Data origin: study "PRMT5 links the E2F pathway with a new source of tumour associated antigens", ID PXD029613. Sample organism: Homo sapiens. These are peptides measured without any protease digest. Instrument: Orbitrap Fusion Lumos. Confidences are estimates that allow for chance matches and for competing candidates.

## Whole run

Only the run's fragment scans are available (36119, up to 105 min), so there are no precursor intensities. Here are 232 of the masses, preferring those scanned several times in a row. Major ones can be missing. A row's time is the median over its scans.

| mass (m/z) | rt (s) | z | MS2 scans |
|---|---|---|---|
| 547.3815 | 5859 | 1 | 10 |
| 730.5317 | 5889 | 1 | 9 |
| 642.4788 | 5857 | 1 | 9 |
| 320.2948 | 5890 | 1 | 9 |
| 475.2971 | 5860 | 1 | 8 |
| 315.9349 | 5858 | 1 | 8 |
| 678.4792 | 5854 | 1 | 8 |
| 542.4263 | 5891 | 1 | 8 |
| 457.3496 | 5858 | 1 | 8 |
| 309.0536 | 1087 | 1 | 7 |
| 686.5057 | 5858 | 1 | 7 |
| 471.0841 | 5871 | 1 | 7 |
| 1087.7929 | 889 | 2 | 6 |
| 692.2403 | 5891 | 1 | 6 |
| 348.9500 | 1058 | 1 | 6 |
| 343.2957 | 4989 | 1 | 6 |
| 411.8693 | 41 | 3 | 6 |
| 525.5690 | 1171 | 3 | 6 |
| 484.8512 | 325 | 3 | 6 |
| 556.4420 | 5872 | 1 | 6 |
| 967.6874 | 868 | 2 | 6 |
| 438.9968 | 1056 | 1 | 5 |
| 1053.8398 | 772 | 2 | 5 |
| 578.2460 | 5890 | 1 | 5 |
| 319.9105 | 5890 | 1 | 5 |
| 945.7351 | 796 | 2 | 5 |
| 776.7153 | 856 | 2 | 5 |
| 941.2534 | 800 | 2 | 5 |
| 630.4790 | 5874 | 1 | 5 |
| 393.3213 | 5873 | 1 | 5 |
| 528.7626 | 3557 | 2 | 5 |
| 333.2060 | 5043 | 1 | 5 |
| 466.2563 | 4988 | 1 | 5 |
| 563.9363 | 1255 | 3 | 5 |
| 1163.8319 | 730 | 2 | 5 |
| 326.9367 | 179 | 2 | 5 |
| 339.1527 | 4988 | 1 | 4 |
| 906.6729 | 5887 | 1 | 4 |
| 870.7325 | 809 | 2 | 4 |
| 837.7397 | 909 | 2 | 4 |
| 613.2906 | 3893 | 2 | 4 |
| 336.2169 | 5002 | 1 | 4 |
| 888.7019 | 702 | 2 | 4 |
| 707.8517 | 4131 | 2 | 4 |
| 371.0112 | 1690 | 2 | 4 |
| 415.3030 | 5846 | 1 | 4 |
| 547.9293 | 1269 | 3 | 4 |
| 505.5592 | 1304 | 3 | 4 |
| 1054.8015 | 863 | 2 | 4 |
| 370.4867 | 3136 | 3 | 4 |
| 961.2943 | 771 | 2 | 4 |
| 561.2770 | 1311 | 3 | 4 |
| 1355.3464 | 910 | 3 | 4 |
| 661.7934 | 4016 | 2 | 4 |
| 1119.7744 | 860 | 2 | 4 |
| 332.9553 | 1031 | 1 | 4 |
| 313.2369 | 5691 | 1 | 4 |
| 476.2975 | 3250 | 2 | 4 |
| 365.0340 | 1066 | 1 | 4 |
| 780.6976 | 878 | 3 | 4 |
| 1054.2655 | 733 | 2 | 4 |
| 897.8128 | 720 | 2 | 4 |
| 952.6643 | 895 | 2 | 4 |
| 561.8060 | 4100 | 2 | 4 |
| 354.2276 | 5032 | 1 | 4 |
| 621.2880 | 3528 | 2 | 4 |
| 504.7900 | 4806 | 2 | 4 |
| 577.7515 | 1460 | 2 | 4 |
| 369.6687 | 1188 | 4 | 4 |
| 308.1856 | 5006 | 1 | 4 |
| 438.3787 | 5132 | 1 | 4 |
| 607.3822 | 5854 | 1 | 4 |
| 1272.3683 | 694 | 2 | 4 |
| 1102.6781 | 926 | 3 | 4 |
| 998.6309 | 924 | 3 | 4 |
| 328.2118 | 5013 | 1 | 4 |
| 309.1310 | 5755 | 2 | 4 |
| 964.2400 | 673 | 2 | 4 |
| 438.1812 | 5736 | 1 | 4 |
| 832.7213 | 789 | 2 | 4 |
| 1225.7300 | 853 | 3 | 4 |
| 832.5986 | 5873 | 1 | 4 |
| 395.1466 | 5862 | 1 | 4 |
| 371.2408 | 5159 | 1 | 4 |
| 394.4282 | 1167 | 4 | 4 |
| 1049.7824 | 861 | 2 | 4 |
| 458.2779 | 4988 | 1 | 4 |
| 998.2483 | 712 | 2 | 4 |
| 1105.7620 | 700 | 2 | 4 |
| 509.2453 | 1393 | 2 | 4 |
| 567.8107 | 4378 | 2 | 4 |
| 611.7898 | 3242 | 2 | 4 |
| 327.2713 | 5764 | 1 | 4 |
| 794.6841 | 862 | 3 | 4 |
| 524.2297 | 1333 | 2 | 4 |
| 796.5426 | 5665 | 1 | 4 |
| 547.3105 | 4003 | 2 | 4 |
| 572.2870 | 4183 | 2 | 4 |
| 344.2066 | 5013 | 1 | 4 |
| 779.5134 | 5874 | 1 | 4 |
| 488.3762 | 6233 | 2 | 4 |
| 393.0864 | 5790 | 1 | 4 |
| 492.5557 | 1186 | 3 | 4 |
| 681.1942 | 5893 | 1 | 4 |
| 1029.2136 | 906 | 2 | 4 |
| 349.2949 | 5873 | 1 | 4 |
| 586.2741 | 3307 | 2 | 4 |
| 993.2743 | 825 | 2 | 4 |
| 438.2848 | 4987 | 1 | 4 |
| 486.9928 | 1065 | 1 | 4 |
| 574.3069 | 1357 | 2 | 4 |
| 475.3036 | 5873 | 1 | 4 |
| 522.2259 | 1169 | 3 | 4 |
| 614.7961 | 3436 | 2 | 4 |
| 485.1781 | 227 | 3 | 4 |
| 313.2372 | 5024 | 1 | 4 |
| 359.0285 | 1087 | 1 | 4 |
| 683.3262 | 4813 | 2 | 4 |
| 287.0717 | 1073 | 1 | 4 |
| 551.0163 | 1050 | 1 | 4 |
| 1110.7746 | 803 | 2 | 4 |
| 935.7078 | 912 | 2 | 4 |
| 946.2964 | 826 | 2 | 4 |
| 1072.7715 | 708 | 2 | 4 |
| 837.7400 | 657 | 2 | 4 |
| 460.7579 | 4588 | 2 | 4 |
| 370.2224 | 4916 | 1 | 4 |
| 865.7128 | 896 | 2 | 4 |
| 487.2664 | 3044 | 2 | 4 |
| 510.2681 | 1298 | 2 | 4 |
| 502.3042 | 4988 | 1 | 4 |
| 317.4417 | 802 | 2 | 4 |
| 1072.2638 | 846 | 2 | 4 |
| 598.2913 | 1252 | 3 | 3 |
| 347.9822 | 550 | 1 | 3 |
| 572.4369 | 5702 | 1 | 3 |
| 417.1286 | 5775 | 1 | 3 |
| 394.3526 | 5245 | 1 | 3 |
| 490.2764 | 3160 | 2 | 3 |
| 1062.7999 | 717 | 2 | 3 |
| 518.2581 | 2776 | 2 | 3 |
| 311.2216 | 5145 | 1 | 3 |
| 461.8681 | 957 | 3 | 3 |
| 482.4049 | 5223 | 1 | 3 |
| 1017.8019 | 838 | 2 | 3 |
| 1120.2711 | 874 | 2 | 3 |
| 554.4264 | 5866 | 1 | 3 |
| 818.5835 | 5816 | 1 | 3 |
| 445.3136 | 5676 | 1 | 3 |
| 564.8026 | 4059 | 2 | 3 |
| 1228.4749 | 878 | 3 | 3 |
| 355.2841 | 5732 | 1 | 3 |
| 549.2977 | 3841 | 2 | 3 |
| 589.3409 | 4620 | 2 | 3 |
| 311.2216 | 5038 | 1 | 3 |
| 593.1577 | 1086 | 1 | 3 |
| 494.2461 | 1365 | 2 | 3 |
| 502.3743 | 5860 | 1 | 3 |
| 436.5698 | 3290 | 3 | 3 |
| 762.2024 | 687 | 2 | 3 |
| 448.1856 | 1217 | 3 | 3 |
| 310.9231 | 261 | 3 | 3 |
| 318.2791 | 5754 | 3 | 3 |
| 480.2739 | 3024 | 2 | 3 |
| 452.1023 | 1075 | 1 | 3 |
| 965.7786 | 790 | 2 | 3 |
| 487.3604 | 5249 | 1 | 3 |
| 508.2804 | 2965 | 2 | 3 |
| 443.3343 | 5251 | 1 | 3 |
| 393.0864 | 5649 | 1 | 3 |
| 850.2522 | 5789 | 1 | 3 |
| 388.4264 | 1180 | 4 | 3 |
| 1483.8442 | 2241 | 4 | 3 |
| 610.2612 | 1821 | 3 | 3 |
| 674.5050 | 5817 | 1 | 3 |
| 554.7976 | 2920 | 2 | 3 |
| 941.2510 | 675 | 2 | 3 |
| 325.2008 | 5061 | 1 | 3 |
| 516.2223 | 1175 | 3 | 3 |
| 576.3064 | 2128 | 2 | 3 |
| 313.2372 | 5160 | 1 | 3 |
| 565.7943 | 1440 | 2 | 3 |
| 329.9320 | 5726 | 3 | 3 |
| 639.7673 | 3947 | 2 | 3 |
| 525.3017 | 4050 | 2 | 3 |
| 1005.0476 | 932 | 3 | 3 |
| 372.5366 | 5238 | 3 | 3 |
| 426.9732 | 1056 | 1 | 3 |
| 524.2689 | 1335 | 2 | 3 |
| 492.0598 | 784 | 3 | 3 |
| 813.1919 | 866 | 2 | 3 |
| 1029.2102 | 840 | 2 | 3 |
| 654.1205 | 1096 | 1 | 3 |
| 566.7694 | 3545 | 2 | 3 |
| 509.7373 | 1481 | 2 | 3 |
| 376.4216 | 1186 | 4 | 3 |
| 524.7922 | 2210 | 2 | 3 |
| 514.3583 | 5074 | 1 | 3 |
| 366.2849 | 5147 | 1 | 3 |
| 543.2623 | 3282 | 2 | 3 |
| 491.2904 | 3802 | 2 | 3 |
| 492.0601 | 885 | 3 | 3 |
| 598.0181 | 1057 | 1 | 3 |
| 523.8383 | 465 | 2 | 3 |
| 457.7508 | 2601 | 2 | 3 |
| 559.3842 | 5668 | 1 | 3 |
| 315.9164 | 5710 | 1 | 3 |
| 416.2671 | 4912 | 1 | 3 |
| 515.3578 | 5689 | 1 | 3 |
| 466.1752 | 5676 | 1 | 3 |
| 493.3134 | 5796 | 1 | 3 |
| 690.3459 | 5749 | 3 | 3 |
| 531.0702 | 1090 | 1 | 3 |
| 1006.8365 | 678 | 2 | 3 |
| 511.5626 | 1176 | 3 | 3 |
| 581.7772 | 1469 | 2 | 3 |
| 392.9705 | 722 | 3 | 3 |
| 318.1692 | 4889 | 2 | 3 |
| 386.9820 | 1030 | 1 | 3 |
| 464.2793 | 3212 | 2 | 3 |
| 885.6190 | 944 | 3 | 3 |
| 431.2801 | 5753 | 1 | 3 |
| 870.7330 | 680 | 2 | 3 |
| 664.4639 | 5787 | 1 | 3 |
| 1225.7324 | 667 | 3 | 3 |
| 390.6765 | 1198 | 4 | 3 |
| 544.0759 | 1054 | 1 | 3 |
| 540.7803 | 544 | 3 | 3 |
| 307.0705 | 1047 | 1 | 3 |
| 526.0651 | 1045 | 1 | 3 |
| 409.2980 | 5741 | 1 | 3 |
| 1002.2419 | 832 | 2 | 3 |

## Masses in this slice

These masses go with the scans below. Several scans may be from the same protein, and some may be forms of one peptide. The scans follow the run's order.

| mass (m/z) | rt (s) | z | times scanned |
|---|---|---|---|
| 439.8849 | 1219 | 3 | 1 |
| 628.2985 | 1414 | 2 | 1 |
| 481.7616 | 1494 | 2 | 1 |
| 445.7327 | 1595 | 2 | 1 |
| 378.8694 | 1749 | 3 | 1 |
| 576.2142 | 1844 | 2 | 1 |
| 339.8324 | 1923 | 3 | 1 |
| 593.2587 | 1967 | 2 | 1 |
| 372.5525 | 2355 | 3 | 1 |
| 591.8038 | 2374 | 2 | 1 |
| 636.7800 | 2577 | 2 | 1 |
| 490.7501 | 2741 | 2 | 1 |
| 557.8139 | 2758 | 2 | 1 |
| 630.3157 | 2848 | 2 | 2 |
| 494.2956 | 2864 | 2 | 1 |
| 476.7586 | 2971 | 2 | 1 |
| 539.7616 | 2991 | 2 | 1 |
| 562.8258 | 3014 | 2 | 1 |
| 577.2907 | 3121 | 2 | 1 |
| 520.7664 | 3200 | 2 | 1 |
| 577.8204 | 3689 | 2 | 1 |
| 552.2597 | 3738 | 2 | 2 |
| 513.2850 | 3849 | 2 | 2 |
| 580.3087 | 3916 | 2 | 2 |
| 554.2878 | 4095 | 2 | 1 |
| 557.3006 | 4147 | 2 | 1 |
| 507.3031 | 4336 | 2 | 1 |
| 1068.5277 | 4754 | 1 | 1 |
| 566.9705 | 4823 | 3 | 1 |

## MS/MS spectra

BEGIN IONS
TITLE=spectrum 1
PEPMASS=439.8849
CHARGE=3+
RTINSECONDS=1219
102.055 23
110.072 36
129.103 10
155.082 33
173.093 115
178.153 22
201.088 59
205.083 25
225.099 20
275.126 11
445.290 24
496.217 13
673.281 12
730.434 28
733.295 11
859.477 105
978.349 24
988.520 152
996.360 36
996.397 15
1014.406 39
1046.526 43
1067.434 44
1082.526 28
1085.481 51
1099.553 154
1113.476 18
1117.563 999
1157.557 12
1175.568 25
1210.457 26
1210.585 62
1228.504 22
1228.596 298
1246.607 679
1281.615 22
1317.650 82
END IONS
Ions assigned: {"445.290": "y4", "730.434": "y6 +RE", "859.477": "y7 +E", "988.520": "y8 +E", "1117.563": "y9 +E", "1246.607": "y10 +E", "201.088": "b2 +AE", "1157.557": "b9", "1228.596": "b10 +A", "1099.553": "y9-H2O", "1210.585": "b10-H2O", "173.093": "a2", "1317.650": "precursor", "102.055": "imm E"}
Candidate sequences:
1. AEEEEREKRAA (prob. 99%)
From: Nuclear speckle splicing regulatory protein 1 (NSRP1, Q9H0G5)

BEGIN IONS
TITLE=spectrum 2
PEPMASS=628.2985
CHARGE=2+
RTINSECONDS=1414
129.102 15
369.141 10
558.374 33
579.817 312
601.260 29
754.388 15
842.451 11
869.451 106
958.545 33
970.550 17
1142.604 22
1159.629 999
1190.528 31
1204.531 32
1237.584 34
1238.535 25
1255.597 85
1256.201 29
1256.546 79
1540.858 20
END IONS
Ions assigned: {"869.451": "y7", "754.388": "y6-H2O", "369.141": "b3-H2O", "1255.597": "precursor"}
Candidate sequences:
1. EEQPQDERKP (prob. 60%)
2. something else (prob. 40%)
From: Transcription elongation factor A protein-like 4 (TCEAL4, Q96EI5), if the peptide is right

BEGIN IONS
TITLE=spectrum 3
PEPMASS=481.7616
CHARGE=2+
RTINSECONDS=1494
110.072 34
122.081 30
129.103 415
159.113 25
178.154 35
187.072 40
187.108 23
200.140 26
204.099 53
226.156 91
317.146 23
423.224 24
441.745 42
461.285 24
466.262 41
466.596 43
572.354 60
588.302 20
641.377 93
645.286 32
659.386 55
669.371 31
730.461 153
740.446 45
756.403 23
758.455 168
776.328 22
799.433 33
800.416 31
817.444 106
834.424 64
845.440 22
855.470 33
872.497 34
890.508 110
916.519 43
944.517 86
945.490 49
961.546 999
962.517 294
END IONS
Ions assigned: {"834.424": "y8", "588.302": "b5", "845.440": "b8 +ASV", "423.224": "b8++", "817.444": "a8", "962.517": "precursor"}
Candidate sequences:
1. KSDEKASVV (prob. 90%)
From: Elongin-A (ELOA, Q14241)

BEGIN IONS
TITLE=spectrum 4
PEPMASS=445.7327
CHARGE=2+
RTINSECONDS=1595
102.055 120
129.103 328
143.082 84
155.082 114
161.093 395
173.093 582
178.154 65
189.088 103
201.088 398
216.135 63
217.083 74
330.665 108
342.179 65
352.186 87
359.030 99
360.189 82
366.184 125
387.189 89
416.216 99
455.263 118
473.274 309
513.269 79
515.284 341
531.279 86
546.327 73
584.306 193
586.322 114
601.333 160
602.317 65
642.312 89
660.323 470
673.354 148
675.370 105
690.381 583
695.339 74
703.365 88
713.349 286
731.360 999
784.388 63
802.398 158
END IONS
Ions assigned: {"546.327": "y5", "690.381": "y7 +GS", "201.088": "b2 +AE", "673.354": "b7", "802.398": "y8-NH3", "784.388": "b8-NH3", "173.093": "a2", "360.189": "int(GSSK)", "102.055": "imm E"}
Candidate sequences:
1. AEGSSKIQA (prob. 90%)
From: ELL-associated factor 1 (EAF1, Q96JC9)

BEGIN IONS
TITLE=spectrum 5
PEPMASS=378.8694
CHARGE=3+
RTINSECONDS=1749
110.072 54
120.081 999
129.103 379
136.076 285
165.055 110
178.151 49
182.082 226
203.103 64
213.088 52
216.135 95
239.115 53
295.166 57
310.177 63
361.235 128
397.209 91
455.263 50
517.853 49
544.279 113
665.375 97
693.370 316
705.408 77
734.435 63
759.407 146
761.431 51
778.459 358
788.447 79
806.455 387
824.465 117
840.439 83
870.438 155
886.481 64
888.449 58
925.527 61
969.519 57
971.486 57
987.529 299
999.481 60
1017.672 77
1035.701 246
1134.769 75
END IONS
Ions assigned: {"182.082": "y1 +Y", "455.263": "b4", "705.408": "b6 +HL", "806.455": "b7 +T", "788.447": "b7-H2O", "778.459": "a7", "110.072": "imm H", "120.081": "imm F", "136.076": "imm Y"}
Candidate sequences:
1. PQTKHLTFY (prob. 95%)
From: Putative C->U-editing enzyme APOBEC-4 (APOBEC4, Q8WW27)
Apparently also in the isolation window: M(ox)TESKFSKY/3 at m/z 379.51, with y2 310.177, y3 397.209, y4 544.279, y6 759.407, y7 888.449

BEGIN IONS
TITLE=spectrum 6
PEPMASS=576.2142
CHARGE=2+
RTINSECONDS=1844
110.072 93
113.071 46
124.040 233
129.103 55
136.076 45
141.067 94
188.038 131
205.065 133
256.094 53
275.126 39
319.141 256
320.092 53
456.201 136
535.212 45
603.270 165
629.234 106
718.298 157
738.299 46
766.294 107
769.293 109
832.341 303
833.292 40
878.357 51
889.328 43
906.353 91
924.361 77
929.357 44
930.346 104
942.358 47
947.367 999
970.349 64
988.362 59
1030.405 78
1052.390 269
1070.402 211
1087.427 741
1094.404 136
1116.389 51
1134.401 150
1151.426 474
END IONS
Ions assigned: {"319.141": "y2 +HY", "456.201": "y3 +H", "603.270": "y4 +F", "718.298": "y5 +D", "832.341": "y6 +N", "947.367": "y7 +D", "1094.404": "y8 +M(ox)", "205.065": "b2 +GM(ox)", "320.092": "b3 +D", "833.292": "b7", "970.349": "b8 +H", "929.357": "y7-H2O", "930.346": "y7-NH3", "1030.405": "y8-CH4SO", "141.067": "b2-CH4SO", "256.094": "b3-CH4SO", "769.293": "b7-CH4SO", "906.353": "b8-CH4SO", "942.358": "a8", "1151.426": "precursor", "275.126": "int(HH)", "110.072": "imm H", "136.076": "imm Y"}
Candidate sequences:
1. GM(ox)DNDFHHY (prob. 99%)
From: Exosome complex exonuclease RRP44 (DIS3, Q9Y2L1)

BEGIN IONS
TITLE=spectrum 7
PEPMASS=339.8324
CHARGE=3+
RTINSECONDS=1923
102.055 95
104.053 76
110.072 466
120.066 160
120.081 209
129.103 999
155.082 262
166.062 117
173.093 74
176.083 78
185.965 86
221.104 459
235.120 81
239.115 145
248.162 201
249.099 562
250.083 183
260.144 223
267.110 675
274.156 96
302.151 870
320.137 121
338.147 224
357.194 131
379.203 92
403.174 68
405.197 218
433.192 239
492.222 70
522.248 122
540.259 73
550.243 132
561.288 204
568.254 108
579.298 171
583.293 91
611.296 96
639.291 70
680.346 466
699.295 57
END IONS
Ions assigned: {"120.066": "y1 +T", "248.162": "y2 +K", "379.203": "y3 +M", "583.293": "y5 +GF", "680.346": "y6 +P", "338.147": "b3 +AEH", "492.222": "b5 +PG", "639.291": "b6 +F", "102.055": "y1-H2O", "320.137": "b3-H2O", "173.093": "a2", "611.296": "a6", "302.151": "int(PGF)", "433.192": "int(PGFM)", "561.288": "int(PGFMK)", "104.053": "imm M", "110.072": "imm H", "120.081": "imm F"}
Candidate sequences:
1. AEHPGFMKT (prob. 99%)
From: CCR4-NOT transcription complex subunit 10 (CNOT10, Q9H9A5)

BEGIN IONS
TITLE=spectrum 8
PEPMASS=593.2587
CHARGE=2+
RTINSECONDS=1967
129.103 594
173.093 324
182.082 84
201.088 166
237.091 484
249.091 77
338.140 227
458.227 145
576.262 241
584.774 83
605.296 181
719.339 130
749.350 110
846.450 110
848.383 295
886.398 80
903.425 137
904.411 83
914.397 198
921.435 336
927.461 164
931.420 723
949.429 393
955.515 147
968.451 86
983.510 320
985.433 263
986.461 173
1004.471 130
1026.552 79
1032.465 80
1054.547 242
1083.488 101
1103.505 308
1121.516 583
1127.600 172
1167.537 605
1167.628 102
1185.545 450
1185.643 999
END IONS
Ions assigned: {"237.091": "y2 +M(ox)A", "338.140": "y3 +T", "985.433": "y8", "201.088": "b2 +AE", "458.227": "b4 +KE", "605.296": "b5 +F", "719.339": "b6 +N", "848.383": "b7 +E", "949.429": "b8 +T", "931.420": "b8-H2O", "1032.465": "b9-CH4SO", "173.093": "a2", "921.435": "a8"}
Candidate sequences:
1. AEKEFNETM(ox)A (prob. 99%)
From: Lysine-specific demethylase 4A (KDM4A, O75164)

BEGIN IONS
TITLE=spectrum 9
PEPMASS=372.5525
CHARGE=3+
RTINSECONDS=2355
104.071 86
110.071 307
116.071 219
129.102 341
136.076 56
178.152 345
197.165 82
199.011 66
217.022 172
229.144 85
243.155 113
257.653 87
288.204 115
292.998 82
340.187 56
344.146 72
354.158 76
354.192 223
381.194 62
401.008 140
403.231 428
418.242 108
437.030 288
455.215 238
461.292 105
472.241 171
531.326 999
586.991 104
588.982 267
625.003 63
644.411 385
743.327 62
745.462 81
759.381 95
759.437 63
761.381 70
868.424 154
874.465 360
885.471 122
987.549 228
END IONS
Ions assigned: {"288.204": "y2 +RI", "403.231": "y3 +D", "531.326": "y4 +K", "644.411": "y5 +I", "759.437": "y6 +D", "874.465": "y7 +D", "987.549": "y8 +L", "472.241": "b4", "257.653": "y4-NH3++", "340.187": "b3-NH3", "455.215": "b4-NH3", "344.146": "int(LDD)"}
Candidate sequences:
1. KLDDIKDRI (prob. 99%)
From: Serine/threonine-protein kinase N2 (PKN2, Q16513)

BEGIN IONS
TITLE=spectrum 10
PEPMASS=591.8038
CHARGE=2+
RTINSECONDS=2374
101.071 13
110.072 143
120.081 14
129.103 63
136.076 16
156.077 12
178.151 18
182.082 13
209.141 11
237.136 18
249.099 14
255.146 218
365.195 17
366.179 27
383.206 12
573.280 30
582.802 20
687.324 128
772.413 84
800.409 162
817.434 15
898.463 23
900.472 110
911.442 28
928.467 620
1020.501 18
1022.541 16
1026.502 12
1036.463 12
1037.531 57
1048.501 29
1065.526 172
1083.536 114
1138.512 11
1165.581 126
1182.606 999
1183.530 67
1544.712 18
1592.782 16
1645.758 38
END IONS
Ions assigned: {"255.146": "y2 +HV", "383.206": "y3 +Q", "1026.502": "y8", "573.280": "b4", "687.324": "b5 +N", "800.409": "b6 +I", "928.467": "b7 +Q", "1065.526": "b8 +H", "237.136": "y2-H2O", "365.195": "y3-H2O", "366.179": "y3-NH3", "911.442": "b7-NH3", "1048.501": "b8-NH3", "772.413": "a6", "900.472": "a7", "1037.531": "a8", "582.802": "precursor-H2O++", "1182.606": "precursor", "101.071": "imm Q", "110.072": "imm H"}
Candidate sequences:
1. RTWENIQHV (prob. 99%)
From: Mediator of RNA polymerase II transcription subunit 13-like (MED13L, Q71F56)

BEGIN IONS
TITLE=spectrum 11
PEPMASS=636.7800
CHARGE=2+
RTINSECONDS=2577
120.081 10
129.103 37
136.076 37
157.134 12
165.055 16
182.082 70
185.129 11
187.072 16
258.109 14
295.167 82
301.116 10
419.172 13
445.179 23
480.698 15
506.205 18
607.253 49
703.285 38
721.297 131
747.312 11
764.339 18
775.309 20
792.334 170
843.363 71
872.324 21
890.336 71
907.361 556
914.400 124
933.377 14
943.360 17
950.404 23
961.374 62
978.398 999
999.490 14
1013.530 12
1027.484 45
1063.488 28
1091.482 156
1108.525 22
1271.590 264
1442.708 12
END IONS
Ions assigned: {"182.082": "y1 +Y", "295.167": "y2 +L", "419.172": "b3 +RM(ox)D", "506.205": "b4 +S", "607.253": "b5 +T", "721.297": "b6 +N", "792.334": "b7 +A", "907.361": "b8 +D", "978.398": "b9 +A", "1091.482": "b10 +L", "703.285": "b6-H2O", "775.309": "b7-NH3", "843.363": "b8-CH4SO", "890.336": "b8-NH3", "445.179": "b8-H2O++", "914.400": "b9-CH4SO", "961.374": "b9-NH3", "480.698": "b9-H2O++", "1027.484": "b10-CH4SO", "764.339": "a7", "950.404": "a9", "1063.488": "a10", "157.134": "int(AL-CO)", "185.129": "int(AL)", "187.072": "int(AD)", "258.109": "int(ADA)", "301.116": "int(NAD)", "136.076": "imm Y"}
Candidate sequences:
1. RM(ox)DSTNADALY (prob. 99%)
From: DnaJ homolog subfamily C member 7 (DNAJC7, Q99615)

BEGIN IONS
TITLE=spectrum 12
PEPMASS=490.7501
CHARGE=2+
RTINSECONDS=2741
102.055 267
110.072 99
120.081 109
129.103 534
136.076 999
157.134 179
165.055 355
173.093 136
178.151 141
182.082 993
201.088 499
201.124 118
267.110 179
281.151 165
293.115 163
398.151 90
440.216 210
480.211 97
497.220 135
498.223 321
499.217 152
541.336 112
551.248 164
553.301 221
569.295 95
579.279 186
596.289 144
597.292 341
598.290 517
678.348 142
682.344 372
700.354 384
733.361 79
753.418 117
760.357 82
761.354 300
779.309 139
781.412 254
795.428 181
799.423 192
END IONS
Ions assigned: {"182.082": "y1 +Y", "281.151": "y2 +V", "700.354": "b6", "799.423": "b7 +V", "440.216": "b4-H2O", "553.301": "b5-H2O", "682.344": "b6-H2O", "781.412": "b7-H2O", "102.055": "a1", "136.076": "imm Y"}
Candidate sequences:
1. EEKAIEVY (prob. 45%)
2. EEKALEVY (prob. 45%)
From: Thioredoxin reductase 3 (TXNRD3, Q86VQ6) (or a close relative)

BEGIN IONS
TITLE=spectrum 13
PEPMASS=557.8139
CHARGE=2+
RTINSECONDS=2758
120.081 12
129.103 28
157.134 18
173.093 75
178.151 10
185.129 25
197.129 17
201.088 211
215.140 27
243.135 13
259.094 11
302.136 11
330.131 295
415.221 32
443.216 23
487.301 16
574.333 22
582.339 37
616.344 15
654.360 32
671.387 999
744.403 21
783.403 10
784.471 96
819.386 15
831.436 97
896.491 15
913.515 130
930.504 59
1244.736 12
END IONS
Ions assigned: {"487.301": "y4", "616.344": "y5 +E", "744.403": "y6 +Q", "831.436": "y7 +S", "930.504": "y8 +V", "185.129": "b2 +AL", "157.134": "a2"}
Candidate sequences:
1. ALVSQELQRA (prob. 90%)
From: E3 ubiquitin-protein ligase TRIP12 (TRIP12, Q14669)
Apparently also in the isolation window: AEEIPSRIQA/2 at m/z 557.30, with b2 201.088, b3 330.131, b4 443.216, y5 574.333, y6 671.387, b7 783.403, y7 784.471, b8 896.491, y8 913.515

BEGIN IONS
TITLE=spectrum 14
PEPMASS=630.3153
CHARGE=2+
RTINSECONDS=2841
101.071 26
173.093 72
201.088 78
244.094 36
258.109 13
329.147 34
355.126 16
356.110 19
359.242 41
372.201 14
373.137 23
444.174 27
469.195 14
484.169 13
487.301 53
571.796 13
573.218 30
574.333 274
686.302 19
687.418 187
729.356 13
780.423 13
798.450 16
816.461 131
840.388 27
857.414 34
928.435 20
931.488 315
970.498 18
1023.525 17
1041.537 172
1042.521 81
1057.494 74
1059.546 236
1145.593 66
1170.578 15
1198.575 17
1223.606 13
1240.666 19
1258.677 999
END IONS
Ions assigned: {"359.242": "y3 +RLA", "487.301": "y4 +Q", "574.333": "y5 +S", "687.418": "y6 +L", "816.461": "y7 +E", "931.488": "y8 +D", "1059.546": "y9 +Q", "201.088": "b2 +AE", "329.147": "b3 +Q", "444.174": "b4 +D", "573.218": "b5 +E", "686.302": "b6 +L", "1057.494": "b9 +SQR", "1170.578": "b10 +L", "798.450": "y7-H2O", "1041.537": "y9-H2O", "1042.521": "y9-NH3", "173.093": "a2", "244.094": "int(QD)", "258.109": "int(EQ)", "355.126": "int(EQD-H2O)", "372.201": "int(SQR)", "373.137": "int(EQD)", "101.071": "imm Q"}
Candidate sequences:
1. AEQDELSQRLA (prob. 99%)
From: Charged multivesicular body protein 1b (CHMP1B, Q7LBR1)

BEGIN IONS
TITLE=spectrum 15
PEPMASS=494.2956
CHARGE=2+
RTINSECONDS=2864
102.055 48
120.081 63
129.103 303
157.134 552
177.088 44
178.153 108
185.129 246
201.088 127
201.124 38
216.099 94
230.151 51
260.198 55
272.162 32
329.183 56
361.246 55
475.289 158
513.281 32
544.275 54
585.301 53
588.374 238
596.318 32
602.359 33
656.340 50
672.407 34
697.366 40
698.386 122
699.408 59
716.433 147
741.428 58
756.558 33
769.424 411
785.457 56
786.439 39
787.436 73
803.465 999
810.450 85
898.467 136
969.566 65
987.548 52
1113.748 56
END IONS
Ions assigned: {"260.198": "y2 +KL", "361.246": "y3 +T", "475.289": "y4 +N", "588.374": "y5 +I", "716.433": "y6 +Q", "803.465": "y7 +S", "185.129": "b2 +AL", "272.162": "b3 +S", "699.408": "y6-NH3", "785.457": "y7-H2O", "786.439": "y7-NH3", "157.134": "a2", "201.124": "int(LS)", "216.099": "int(SQ)", "230.151": "int(TK)", "329.183": "int(LSQ)"}
Candidate sequences:
1. ALSQINTKL (prob. 99%)
From: Quinone oxidoreductase-like protein 1 (CRYZL1, O95825)

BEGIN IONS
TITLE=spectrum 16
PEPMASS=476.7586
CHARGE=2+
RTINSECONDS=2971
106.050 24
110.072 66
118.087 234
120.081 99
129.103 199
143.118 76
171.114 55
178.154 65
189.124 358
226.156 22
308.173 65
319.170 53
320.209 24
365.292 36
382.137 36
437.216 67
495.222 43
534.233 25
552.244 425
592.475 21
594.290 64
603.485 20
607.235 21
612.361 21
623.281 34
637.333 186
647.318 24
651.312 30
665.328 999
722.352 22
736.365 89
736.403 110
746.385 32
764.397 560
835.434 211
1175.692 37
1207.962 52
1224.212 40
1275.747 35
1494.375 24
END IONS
Ions assigned: {"118.087": "y1 +V", "189.124": "y2 +A", "171.114": "b2 +AV", "308.173": "b3 +H", "437.216": "b4 +E", "552.244": "b5 +D", "665.328": "b6 +I", "764.397": "b7 +V", "835.434": "b8 +A", "534.233": "b5-H2O", "647.318": "b6-H2O", "746.385": "b7-H2O", "143.118": "a2", "637.333": "a6", "736.403": "a7", "382.137": "int(HED)", "495.222": "int(HEDI)", "110.072": "imm H"}
Candidate sequences:
1. AVHEDIVAV (prob. 99%)
From: Exosome complex exonuclease RRP44 (DIS3, Q9Y2L1)

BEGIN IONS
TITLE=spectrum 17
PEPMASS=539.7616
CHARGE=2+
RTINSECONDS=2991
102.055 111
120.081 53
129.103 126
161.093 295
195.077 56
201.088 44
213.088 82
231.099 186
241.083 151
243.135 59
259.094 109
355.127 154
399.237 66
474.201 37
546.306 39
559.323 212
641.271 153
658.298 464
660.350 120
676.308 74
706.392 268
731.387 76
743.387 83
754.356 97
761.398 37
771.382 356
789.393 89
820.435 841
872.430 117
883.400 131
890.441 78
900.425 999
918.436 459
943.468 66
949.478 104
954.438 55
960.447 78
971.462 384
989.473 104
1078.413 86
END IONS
Ions assigned: {"161.093": "y2 +AA", "559.323": "y5 +RLE", "706.392": "y6 +F", "820.435": "y7 +N", "949.478": "y8 +E", "259.094": "b2 +EE", "676.308": "b5 +NFR", "789.393": "b6 +L", "918.436": "b7 +E", "989.473": "b8 +A", "241.083": "b2-H2O", "355.127": "b3-H2O", "658.298": "b5-H2O", "771.382": "b6-H2O", "900.425": "b7-H2O", "971.462": "b8-H2O", "102.055": "a1", "231.099": "a2", "761.398": "a6", "890.441": "a7", "201.088": "int(EA)", "243.135": "int(LE)", "399.237": "int(RLE)", "546.306": "int(FRLE)", "120.081": "imm F"}
Candidate sequences:
1. EENFRLEAA (prob. 99%)
From: Protein Hook homolog 1 (HOOK1, Q9UJC3)

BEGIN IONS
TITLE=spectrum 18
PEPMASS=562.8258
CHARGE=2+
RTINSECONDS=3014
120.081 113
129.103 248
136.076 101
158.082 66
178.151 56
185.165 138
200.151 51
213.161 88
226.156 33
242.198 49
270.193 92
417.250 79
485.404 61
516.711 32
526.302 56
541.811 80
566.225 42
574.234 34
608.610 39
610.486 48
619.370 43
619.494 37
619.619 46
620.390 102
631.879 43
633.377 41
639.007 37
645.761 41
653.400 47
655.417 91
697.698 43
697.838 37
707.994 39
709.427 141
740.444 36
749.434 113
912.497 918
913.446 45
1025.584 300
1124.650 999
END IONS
Ions assigned: {"620.390": "y5", "749.434": "y6 +E", "912.497": "y7 +Y", "1025.584": "y8 +L", "213.161": "b2 +VL", "185.165": "a2", "1124.650": "precursor", "120.081": "imm F", "136.076": "imm Y"}
Candidate sequences:
1. VLYEKRFGL (prob. 99%)
From: 1,25-dihydroxyvitamin D(3) 24-hydroxylase, mitochondrial (CYP24A1, Q07973)

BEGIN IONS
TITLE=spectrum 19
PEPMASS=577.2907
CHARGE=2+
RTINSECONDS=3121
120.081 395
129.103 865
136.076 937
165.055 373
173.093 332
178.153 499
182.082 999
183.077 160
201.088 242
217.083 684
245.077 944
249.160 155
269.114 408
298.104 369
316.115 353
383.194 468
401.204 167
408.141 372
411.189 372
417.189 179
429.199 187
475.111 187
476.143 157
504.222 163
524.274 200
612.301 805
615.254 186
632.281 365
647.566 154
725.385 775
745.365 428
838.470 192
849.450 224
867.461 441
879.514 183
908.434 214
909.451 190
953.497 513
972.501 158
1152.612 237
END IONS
Ions assigned: {"182.082": "y1 +Y", "269.114": "y2 +S", "612.301": "y5 +KNT", "725.385": "y6 +L", "838.470": "y7 +I", "953.497": "y8 +D", "201.088": "b2 +EA", "316.115": "b3 +D", "429.199": "b4 +I", "972.501": "b9", "183.077": "b2-H2O", "298.104": "b3-H2O", "411.189": "b4-H2O", "524.274": "b5-H2O", "867.461": "b8-H2O", "173.093": "a2", "401.204": "a4", "136.076": "imm Y"}
Candidate sequences:
1. EADILKNTSY (prob. 99%)
From: E3 ubiquitin-protein ligase DZIP3 (DZIP3, Q86Y13)
Apparently also in the isolation window: DEYIQSHNF/2 at m/z 576.75, with b2 245.077, b3 408.141, y3 417.189, y4 504.222, y5 632.281, y6 745.365, y7 908.434

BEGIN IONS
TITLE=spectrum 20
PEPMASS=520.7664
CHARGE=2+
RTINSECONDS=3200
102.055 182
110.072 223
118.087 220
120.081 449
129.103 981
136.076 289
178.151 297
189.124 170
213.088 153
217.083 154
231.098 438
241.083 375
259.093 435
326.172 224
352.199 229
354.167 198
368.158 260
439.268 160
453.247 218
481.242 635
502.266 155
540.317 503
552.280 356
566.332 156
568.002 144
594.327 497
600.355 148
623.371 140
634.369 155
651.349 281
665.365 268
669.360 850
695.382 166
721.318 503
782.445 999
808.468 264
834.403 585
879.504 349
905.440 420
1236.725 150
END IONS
Ions assigned: {"118.087": "y1 +V", "189.124": "y2 +A", "439.268": "y4 +HI", "540.317": "y5 +T", "669.360": "y6 +E", "782.445": "y7 +I", "259.093": "b2 +EE", "651.349": "y6-H2O", "241.083": "b2-H2O", "354.167": "b3-H2O", "721.318": "b6-H2O", "834.403": "b7-H2O", "905.440": "b8-H2O", "102.055": "a1", "231.098": "a2", "352.199": "int(THI)", "368.158": "int(ETH)", "481.242": "int(IETH)", "110.072": "imm H"}
Candidate sequences:
1. EEIETHIAV (prob. 99%)
From: RNA-binding protein MEX3A (MEX3A, A1L020)

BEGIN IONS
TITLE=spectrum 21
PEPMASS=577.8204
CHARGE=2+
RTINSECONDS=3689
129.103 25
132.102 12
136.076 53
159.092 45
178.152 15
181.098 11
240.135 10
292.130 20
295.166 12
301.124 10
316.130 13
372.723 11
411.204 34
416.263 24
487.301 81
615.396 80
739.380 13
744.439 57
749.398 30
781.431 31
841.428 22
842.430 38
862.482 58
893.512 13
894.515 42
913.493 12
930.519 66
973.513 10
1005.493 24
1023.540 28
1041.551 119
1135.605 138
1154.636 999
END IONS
Ions assigned: {"132.102": "y1 +L", "416.263": "y3 +QR", "487.301": "y4 +A", "615.396": "y5 +K", "744.439": "y6 +E", "372.723": "y6++", "930.519": "y7 +W", "411.204": "b3 +(pyro)-QLW", "739.380": "b6 +EKA", "1023.540": "b8 +QR", "913.493": "y7-NH3", "1154.636": "precursor", "159.092": "imm W"}
Candidate sequences:
1. (pyro)-QLWEKAQRL (prob. 99%)
From: Alpha-2-macroglobulin receptor-associated protein (LRPAP1, P30533)

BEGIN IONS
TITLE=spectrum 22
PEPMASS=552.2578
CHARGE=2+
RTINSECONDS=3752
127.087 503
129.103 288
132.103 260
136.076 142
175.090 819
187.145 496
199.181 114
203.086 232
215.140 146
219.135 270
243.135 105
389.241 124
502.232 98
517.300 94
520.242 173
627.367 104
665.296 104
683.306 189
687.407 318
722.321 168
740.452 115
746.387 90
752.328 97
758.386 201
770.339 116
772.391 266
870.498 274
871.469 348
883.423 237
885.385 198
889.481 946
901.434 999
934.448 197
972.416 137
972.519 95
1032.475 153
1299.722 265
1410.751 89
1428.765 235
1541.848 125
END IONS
Ions assigned: {"132.103": "y1 +L", "219.135": "y2 +S", "772.391": "y6", "901.434": "y7 +E", "1032.475": "y8 +M", "203.086": "b2 +AM", "722.321": "b6", "885.385": "b7 +Y", "972.416": "b8 +S", "883.423": "y7-H2O", "175.090": "a2", "520.242": "int(EDKF)", "136.076": "imm Y"}
Candidate sequences:
1. AMEDKFYSL (prob. 99%)
From: E3 ubiquitin-protein ligase DZIP3 (DZIP3, Q86Y13)

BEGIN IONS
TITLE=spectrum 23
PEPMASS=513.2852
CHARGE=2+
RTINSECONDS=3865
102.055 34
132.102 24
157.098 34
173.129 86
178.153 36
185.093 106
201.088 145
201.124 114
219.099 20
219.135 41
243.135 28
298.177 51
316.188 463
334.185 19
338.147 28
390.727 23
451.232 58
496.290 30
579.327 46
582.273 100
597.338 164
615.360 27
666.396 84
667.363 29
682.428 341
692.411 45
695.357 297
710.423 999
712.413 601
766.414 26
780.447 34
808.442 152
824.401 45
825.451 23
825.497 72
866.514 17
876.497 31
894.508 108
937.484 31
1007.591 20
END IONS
Ions assigned: {"132.102": "y1 +I", "496.290": "y4 +VHQ", "597.338": "y5 +T", "710.423": "y6 +L", "825.451": "y7 +D", "201.124": "b2 +TV", "766.414": "b7", "243.135": "y2-NH3", "579.327": "y5-H2O", "692.411": "y6-H2O", "173.129": "a2"}
Candidate sequences:
1. TVDLTVHQI (prob. 75%)
2. TVDLTVHQL (prob. 20%)
From: Heat shock 70 kDa protein 12A (HSPA12A, O43301) (or a close relative)

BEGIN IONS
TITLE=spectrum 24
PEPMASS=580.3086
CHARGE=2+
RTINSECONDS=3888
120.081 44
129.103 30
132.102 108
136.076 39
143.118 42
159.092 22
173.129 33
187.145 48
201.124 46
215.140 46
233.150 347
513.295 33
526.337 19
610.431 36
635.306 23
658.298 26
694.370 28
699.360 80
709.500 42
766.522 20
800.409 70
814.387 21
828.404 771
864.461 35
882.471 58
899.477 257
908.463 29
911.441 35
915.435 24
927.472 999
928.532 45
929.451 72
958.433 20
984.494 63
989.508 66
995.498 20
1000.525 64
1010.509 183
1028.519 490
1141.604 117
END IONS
Ions assigned: {"132.102": "y1 +L", "233.150": "y2 +T", "989.508": "y8", "513.295": "b4", "699.360": "b6 +GE", "828.404": "b7 +E", "927.472": "b8 +V", "1028.519": "b9 +T", "215.140": "y2-H2O", "1010.509": "b9-H2O", "143.118": "a2", "800.409": "a7", "899.477": "a8", "1000.525": "a9", "173.129": "int(VT-CO)", "201.124": "int(VT)", "159.092": "imm W"}
Candidate sequences:
1. GLWRGEEVTL (prob. 99%)
From: E3 ubiquitin-protein ligase TRIP12 (TRIP12, Q14669)

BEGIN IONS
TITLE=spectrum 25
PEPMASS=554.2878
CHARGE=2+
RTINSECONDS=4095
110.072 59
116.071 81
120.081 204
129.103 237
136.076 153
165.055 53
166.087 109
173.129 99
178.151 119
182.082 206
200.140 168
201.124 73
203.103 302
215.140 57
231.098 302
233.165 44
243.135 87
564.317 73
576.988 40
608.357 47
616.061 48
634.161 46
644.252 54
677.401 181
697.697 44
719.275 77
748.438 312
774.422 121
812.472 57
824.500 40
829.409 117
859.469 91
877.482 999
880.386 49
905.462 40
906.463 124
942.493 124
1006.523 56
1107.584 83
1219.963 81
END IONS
Ions assigned: {"166.087": "y1 +F", "564.317": "y4 +REL", "677.401": "y5 +L", "748.438": "y6 +A", "877.482": "y7 +E", "1006.523": "y8 +E", "231.098": "b2 +TE", "829.409": "b7", "942.493": "b8 +L", "859.469": "y7-H2O", "203.103": "a2", "215.140": "int(EL-CO)", "243.135": "int(EL)", "120.081": "imm F"}
Candidate sequences:
1. TEEALRELF (prob. 99%)
From: Rho GTPase-activating protein 19 (ARHGAP19, Q14CB8)

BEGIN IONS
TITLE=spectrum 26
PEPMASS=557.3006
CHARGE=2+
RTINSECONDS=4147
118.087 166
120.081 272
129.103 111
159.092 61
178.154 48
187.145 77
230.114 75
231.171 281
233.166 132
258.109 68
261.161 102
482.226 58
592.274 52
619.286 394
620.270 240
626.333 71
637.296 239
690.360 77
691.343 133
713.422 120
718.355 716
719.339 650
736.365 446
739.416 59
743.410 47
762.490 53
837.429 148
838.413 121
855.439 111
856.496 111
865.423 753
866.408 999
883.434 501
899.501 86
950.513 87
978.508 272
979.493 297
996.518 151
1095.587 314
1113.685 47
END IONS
Ions assigned: {"118.087": "y1 +V", "231.171": "y2 +L", "743.410": "y6", "856.496": "y7 +I", "258.109": "b2 +QE", "637.296": "b5 +IEH", "736.365": "b6 +V", "883.434": "b7 +F", "996.518": "b8 +L", "482.226": "b4-H2O", "619.286": "b5-H2O", "620.270": "b5-NH3", "718.355": "b6-H2O", "719.339": "b6-NH3", "865.423": "b7-H2O", "866.408": "b7-NH3", "978.508": "b8-H2O", "979.493": "b8-NH3", "230.114": "a2", "855.439": "a7", "233.166": "int(FL-CO)", "261.161": "int(FL)", "120.081": "imm F"}
Candidate sequences:
1. QEIEHVFLV (prob. 99%)
From: Serine/threonine-protein kinase 32C (STK32C, Q86UX6)

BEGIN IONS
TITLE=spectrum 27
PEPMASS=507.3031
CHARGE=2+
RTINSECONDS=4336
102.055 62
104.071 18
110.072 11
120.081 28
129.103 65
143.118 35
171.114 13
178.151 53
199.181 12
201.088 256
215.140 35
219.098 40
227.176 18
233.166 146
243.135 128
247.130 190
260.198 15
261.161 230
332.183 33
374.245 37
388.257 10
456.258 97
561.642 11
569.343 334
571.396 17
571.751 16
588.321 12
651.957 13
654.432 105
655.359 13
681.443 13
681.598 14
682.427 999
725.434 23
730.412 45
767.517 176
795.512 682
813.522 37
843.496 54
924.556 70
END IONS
Ions assigned: {"219.098": "y2 +EA", "332.183": "y3 +L", "813.522": "y7", "201.088": "b2 +AE", "456.258": "b4 +RV", "569.343": "b5 +L", "682.427": "b6 +L", "795.512": "b7 +L", "924.556": "b8 +E", "654.432": "a6", "767.517": "a7", "199.181": "int(LL-CO)", "215.140": "int(LE-CO)", "227.176": "int(LL)", "243.135": "int(LE)", "102.055": "imm E"}
Candidate sequences:
1. AERVLLLEA (prob. 60%)
2. EVARLLLEA (prob. 30%)
From: Choline dehydrogenase, mitochondrial (CHDH, Q8NE62), if the peptide is right

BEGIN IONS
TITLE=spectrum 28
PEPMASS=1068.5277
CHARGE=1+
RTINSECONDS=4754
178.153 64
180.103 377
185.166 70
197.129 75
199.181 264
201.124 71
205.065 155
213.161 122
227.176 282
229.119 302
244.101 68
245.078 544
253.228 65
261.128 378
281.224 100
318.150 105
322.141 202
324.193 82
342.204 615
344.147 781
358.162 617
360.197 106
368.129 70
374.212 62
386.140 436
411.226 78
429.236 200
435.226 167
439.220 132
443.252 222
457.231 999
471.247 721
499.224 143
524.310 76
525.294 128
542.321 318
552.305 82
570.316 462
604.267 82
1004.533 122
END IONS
Ions assigned: {"386.140": "y3 +M(ox)GY", "499.224": "y4 +I", "227.176": "b2 +IL", "342.204": "b3 +D", "471.247": "b4 +E", "570.316": "b5 +V", "322.141": "y3-CH4SO", "368.129": "y3-H2O", "435.226": "y4-CH4SO", "552.305": "b5-H2O", "199.181": "a2", "443.252": "a4", "542.321": "a5", "1004.533": "precursor-CH4SO", "318.150": "int(IM(ox)G)", "344.147": "int(DEV)", "358.162": "int(LDE)", "360.197": "int(VIM(ox))", "457.231": "int(LDEV)"}
Candidate sequences:
1. ILDEVIM(ox)GY (prob. 99%)
From: Kinesin-like protein KIF11 (KIF11, P52732)

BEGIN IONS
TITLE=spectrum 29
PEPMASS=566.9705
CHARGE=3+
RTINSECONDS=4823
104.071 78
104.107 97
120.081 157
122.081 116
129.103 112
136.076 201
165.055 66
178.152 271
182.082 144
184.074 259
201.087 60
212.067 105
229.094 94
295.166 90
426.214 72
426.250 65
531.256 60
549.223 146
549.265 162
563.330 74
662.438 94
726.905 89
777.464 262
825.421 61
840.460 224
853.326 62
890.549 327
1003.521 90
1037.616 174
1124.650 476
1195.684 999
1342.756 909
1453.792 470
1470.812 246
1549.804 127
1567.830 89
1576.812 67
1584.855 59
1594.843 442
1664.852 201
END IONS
Ions assigned: {"662.438": "y5", "777.464": "y6 +D", "890.549": "y7 +I", "1037.616": "y8 +F", "1124.650": "y9 +S", "1195.684": "y10 +A", "1342.756": "y11 +F", "1470.812": "y12 +Q", "1584.855": "y13 +N", "229.094": "b2 +NN", "1453.792": "y12-NH3", "726.905": "y12-H2O++", "212.067": "b2-NH3", "1549.804": "b13-H2O", "120.081": "imm F"}
Candidate sequences:
1. NNQFASFIDKVRFL (prob. 99%)
From: Keratin, type II cytoskeletal 1 (KRT1, P04264) (or a close relative), a common contaminant

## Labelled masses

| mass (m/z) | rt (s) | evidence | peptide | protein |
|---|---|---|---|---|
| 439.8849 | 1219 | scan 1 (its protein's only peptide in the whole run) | AEEEEREKRAA | NSRP1 (rests on one peptide) |
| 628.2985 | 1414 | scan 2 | EEQPQDERKP (uncertain) | TCEAL4, if the peptide is right |
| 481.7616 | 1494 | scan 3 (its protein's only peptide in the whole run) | KSDEKASVV | ELOA (rests on one peptide) |
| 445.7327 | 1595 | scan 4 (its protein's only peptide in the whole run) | AEGSSKIQA | EAF1 (rests on one peptide) |
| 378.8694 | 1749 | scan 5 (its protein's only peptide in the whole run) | PQTKHLTFY | APOBEC4 (rests on one peptide) |
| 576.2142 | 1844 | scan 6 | GM(ox)DNDFHHY | DIS3 |
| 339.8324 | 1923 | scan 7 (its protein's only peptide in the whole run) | AEHPGFMKT | CNOT10 (rests on one peptide) |
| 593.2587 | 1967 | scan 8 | AEKEFNETM(ox)A | KDM4A |
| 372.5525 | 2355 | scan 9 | KLDDIKDRI | PKN2 |
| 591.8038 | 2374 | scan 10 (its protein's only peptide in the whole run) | RTWENIQHV | MED13L (rests on one peptide) |
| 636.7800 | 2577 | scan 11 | RM(ox)DSTNADALY | DNAJC7 |
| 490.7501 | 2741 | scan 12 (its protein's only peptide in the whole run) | EEKAIEVY (I or L uncertain) | TXNRD3 (or a close relative) (rests on one peptide) |
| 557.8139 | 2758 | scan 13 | ALVSQELQRA | TRIP12 |
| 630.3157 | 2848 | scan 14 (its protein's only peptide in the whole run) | AEQDELSQRLA | CHMP1B (rests on one peptide) |
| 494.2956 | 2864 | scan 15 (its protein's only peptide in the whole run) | ALSQINTKL | CRYZL1 (rests on one peptide) |
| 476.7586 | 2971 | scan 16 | AVHEDIVAV | DIS3 |
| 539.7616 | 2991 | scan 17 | EENFRLEAA | HOOK1 |
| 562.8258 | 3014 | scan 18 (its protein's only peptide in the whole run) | VLYEKRFGL | CYP24A1 (rests on one peptide) |
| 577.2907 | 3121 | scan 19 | EADILKNTSY | DZIP3 |
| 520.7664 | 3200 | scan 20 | EEIETHIAV | MEX3A |
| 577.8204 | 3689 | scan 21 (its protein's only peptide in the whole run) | (pyro)-QLWEKAQRL | LRPAP1 (rests on one peptide) |
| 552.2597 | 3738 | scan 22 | AMEDKFYSL | DZIP3 |
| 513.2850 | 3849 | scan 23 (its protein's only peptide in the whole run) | TVDLTVHQI (I or L uncertain) | HSPA12A (or a close relative) (rests on one peptide) |
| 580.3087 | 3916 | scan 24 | GLWRGEEVTL | TRIP12 |
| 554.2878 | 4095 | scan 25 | TEEALRELF | ARHGAP19 |
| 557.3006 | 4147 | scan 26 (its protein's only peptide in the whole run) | QEIEHVFLV | STK32C (rests on one peptide) |
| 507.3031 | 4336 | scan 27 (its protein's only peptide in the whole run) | AERVLLLEA (uncertain) | CHDH, if the peptide is right (rests on one peptide) |
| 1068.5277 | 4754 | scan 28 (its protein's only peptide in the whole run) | ILDEVIM(ox)GY | KIF11 (rests on one peptide) |
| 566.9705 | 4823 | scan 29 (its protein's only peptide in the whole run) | NNQFASFIDKVRFL | KRT1 (or a close relative), a contaminant (rests on one peptide) |

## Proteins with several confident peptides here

- Scans 6 and 16: 2 peptides of Exosome complex exonuclease RRP44 (DIS3, Q9Y2L1). These scans cover residues 286-294 and 757-765 of its 958 residues.
- Scans 13 and 24: 2 peptides of E3 ubiquitin-protein ligase TRIP12 (TRIP12, Q14669). These scans cover residues 1636-1645 and 1648-1657 of its 1992 residues.
- Scans 19 and 22: 2 peptides of E3 ubiquitin-protein ligase DZIP3 (DZIP3, Q86Y13). These scans cover residues 262-271 and 714-722 of its 1208 residues.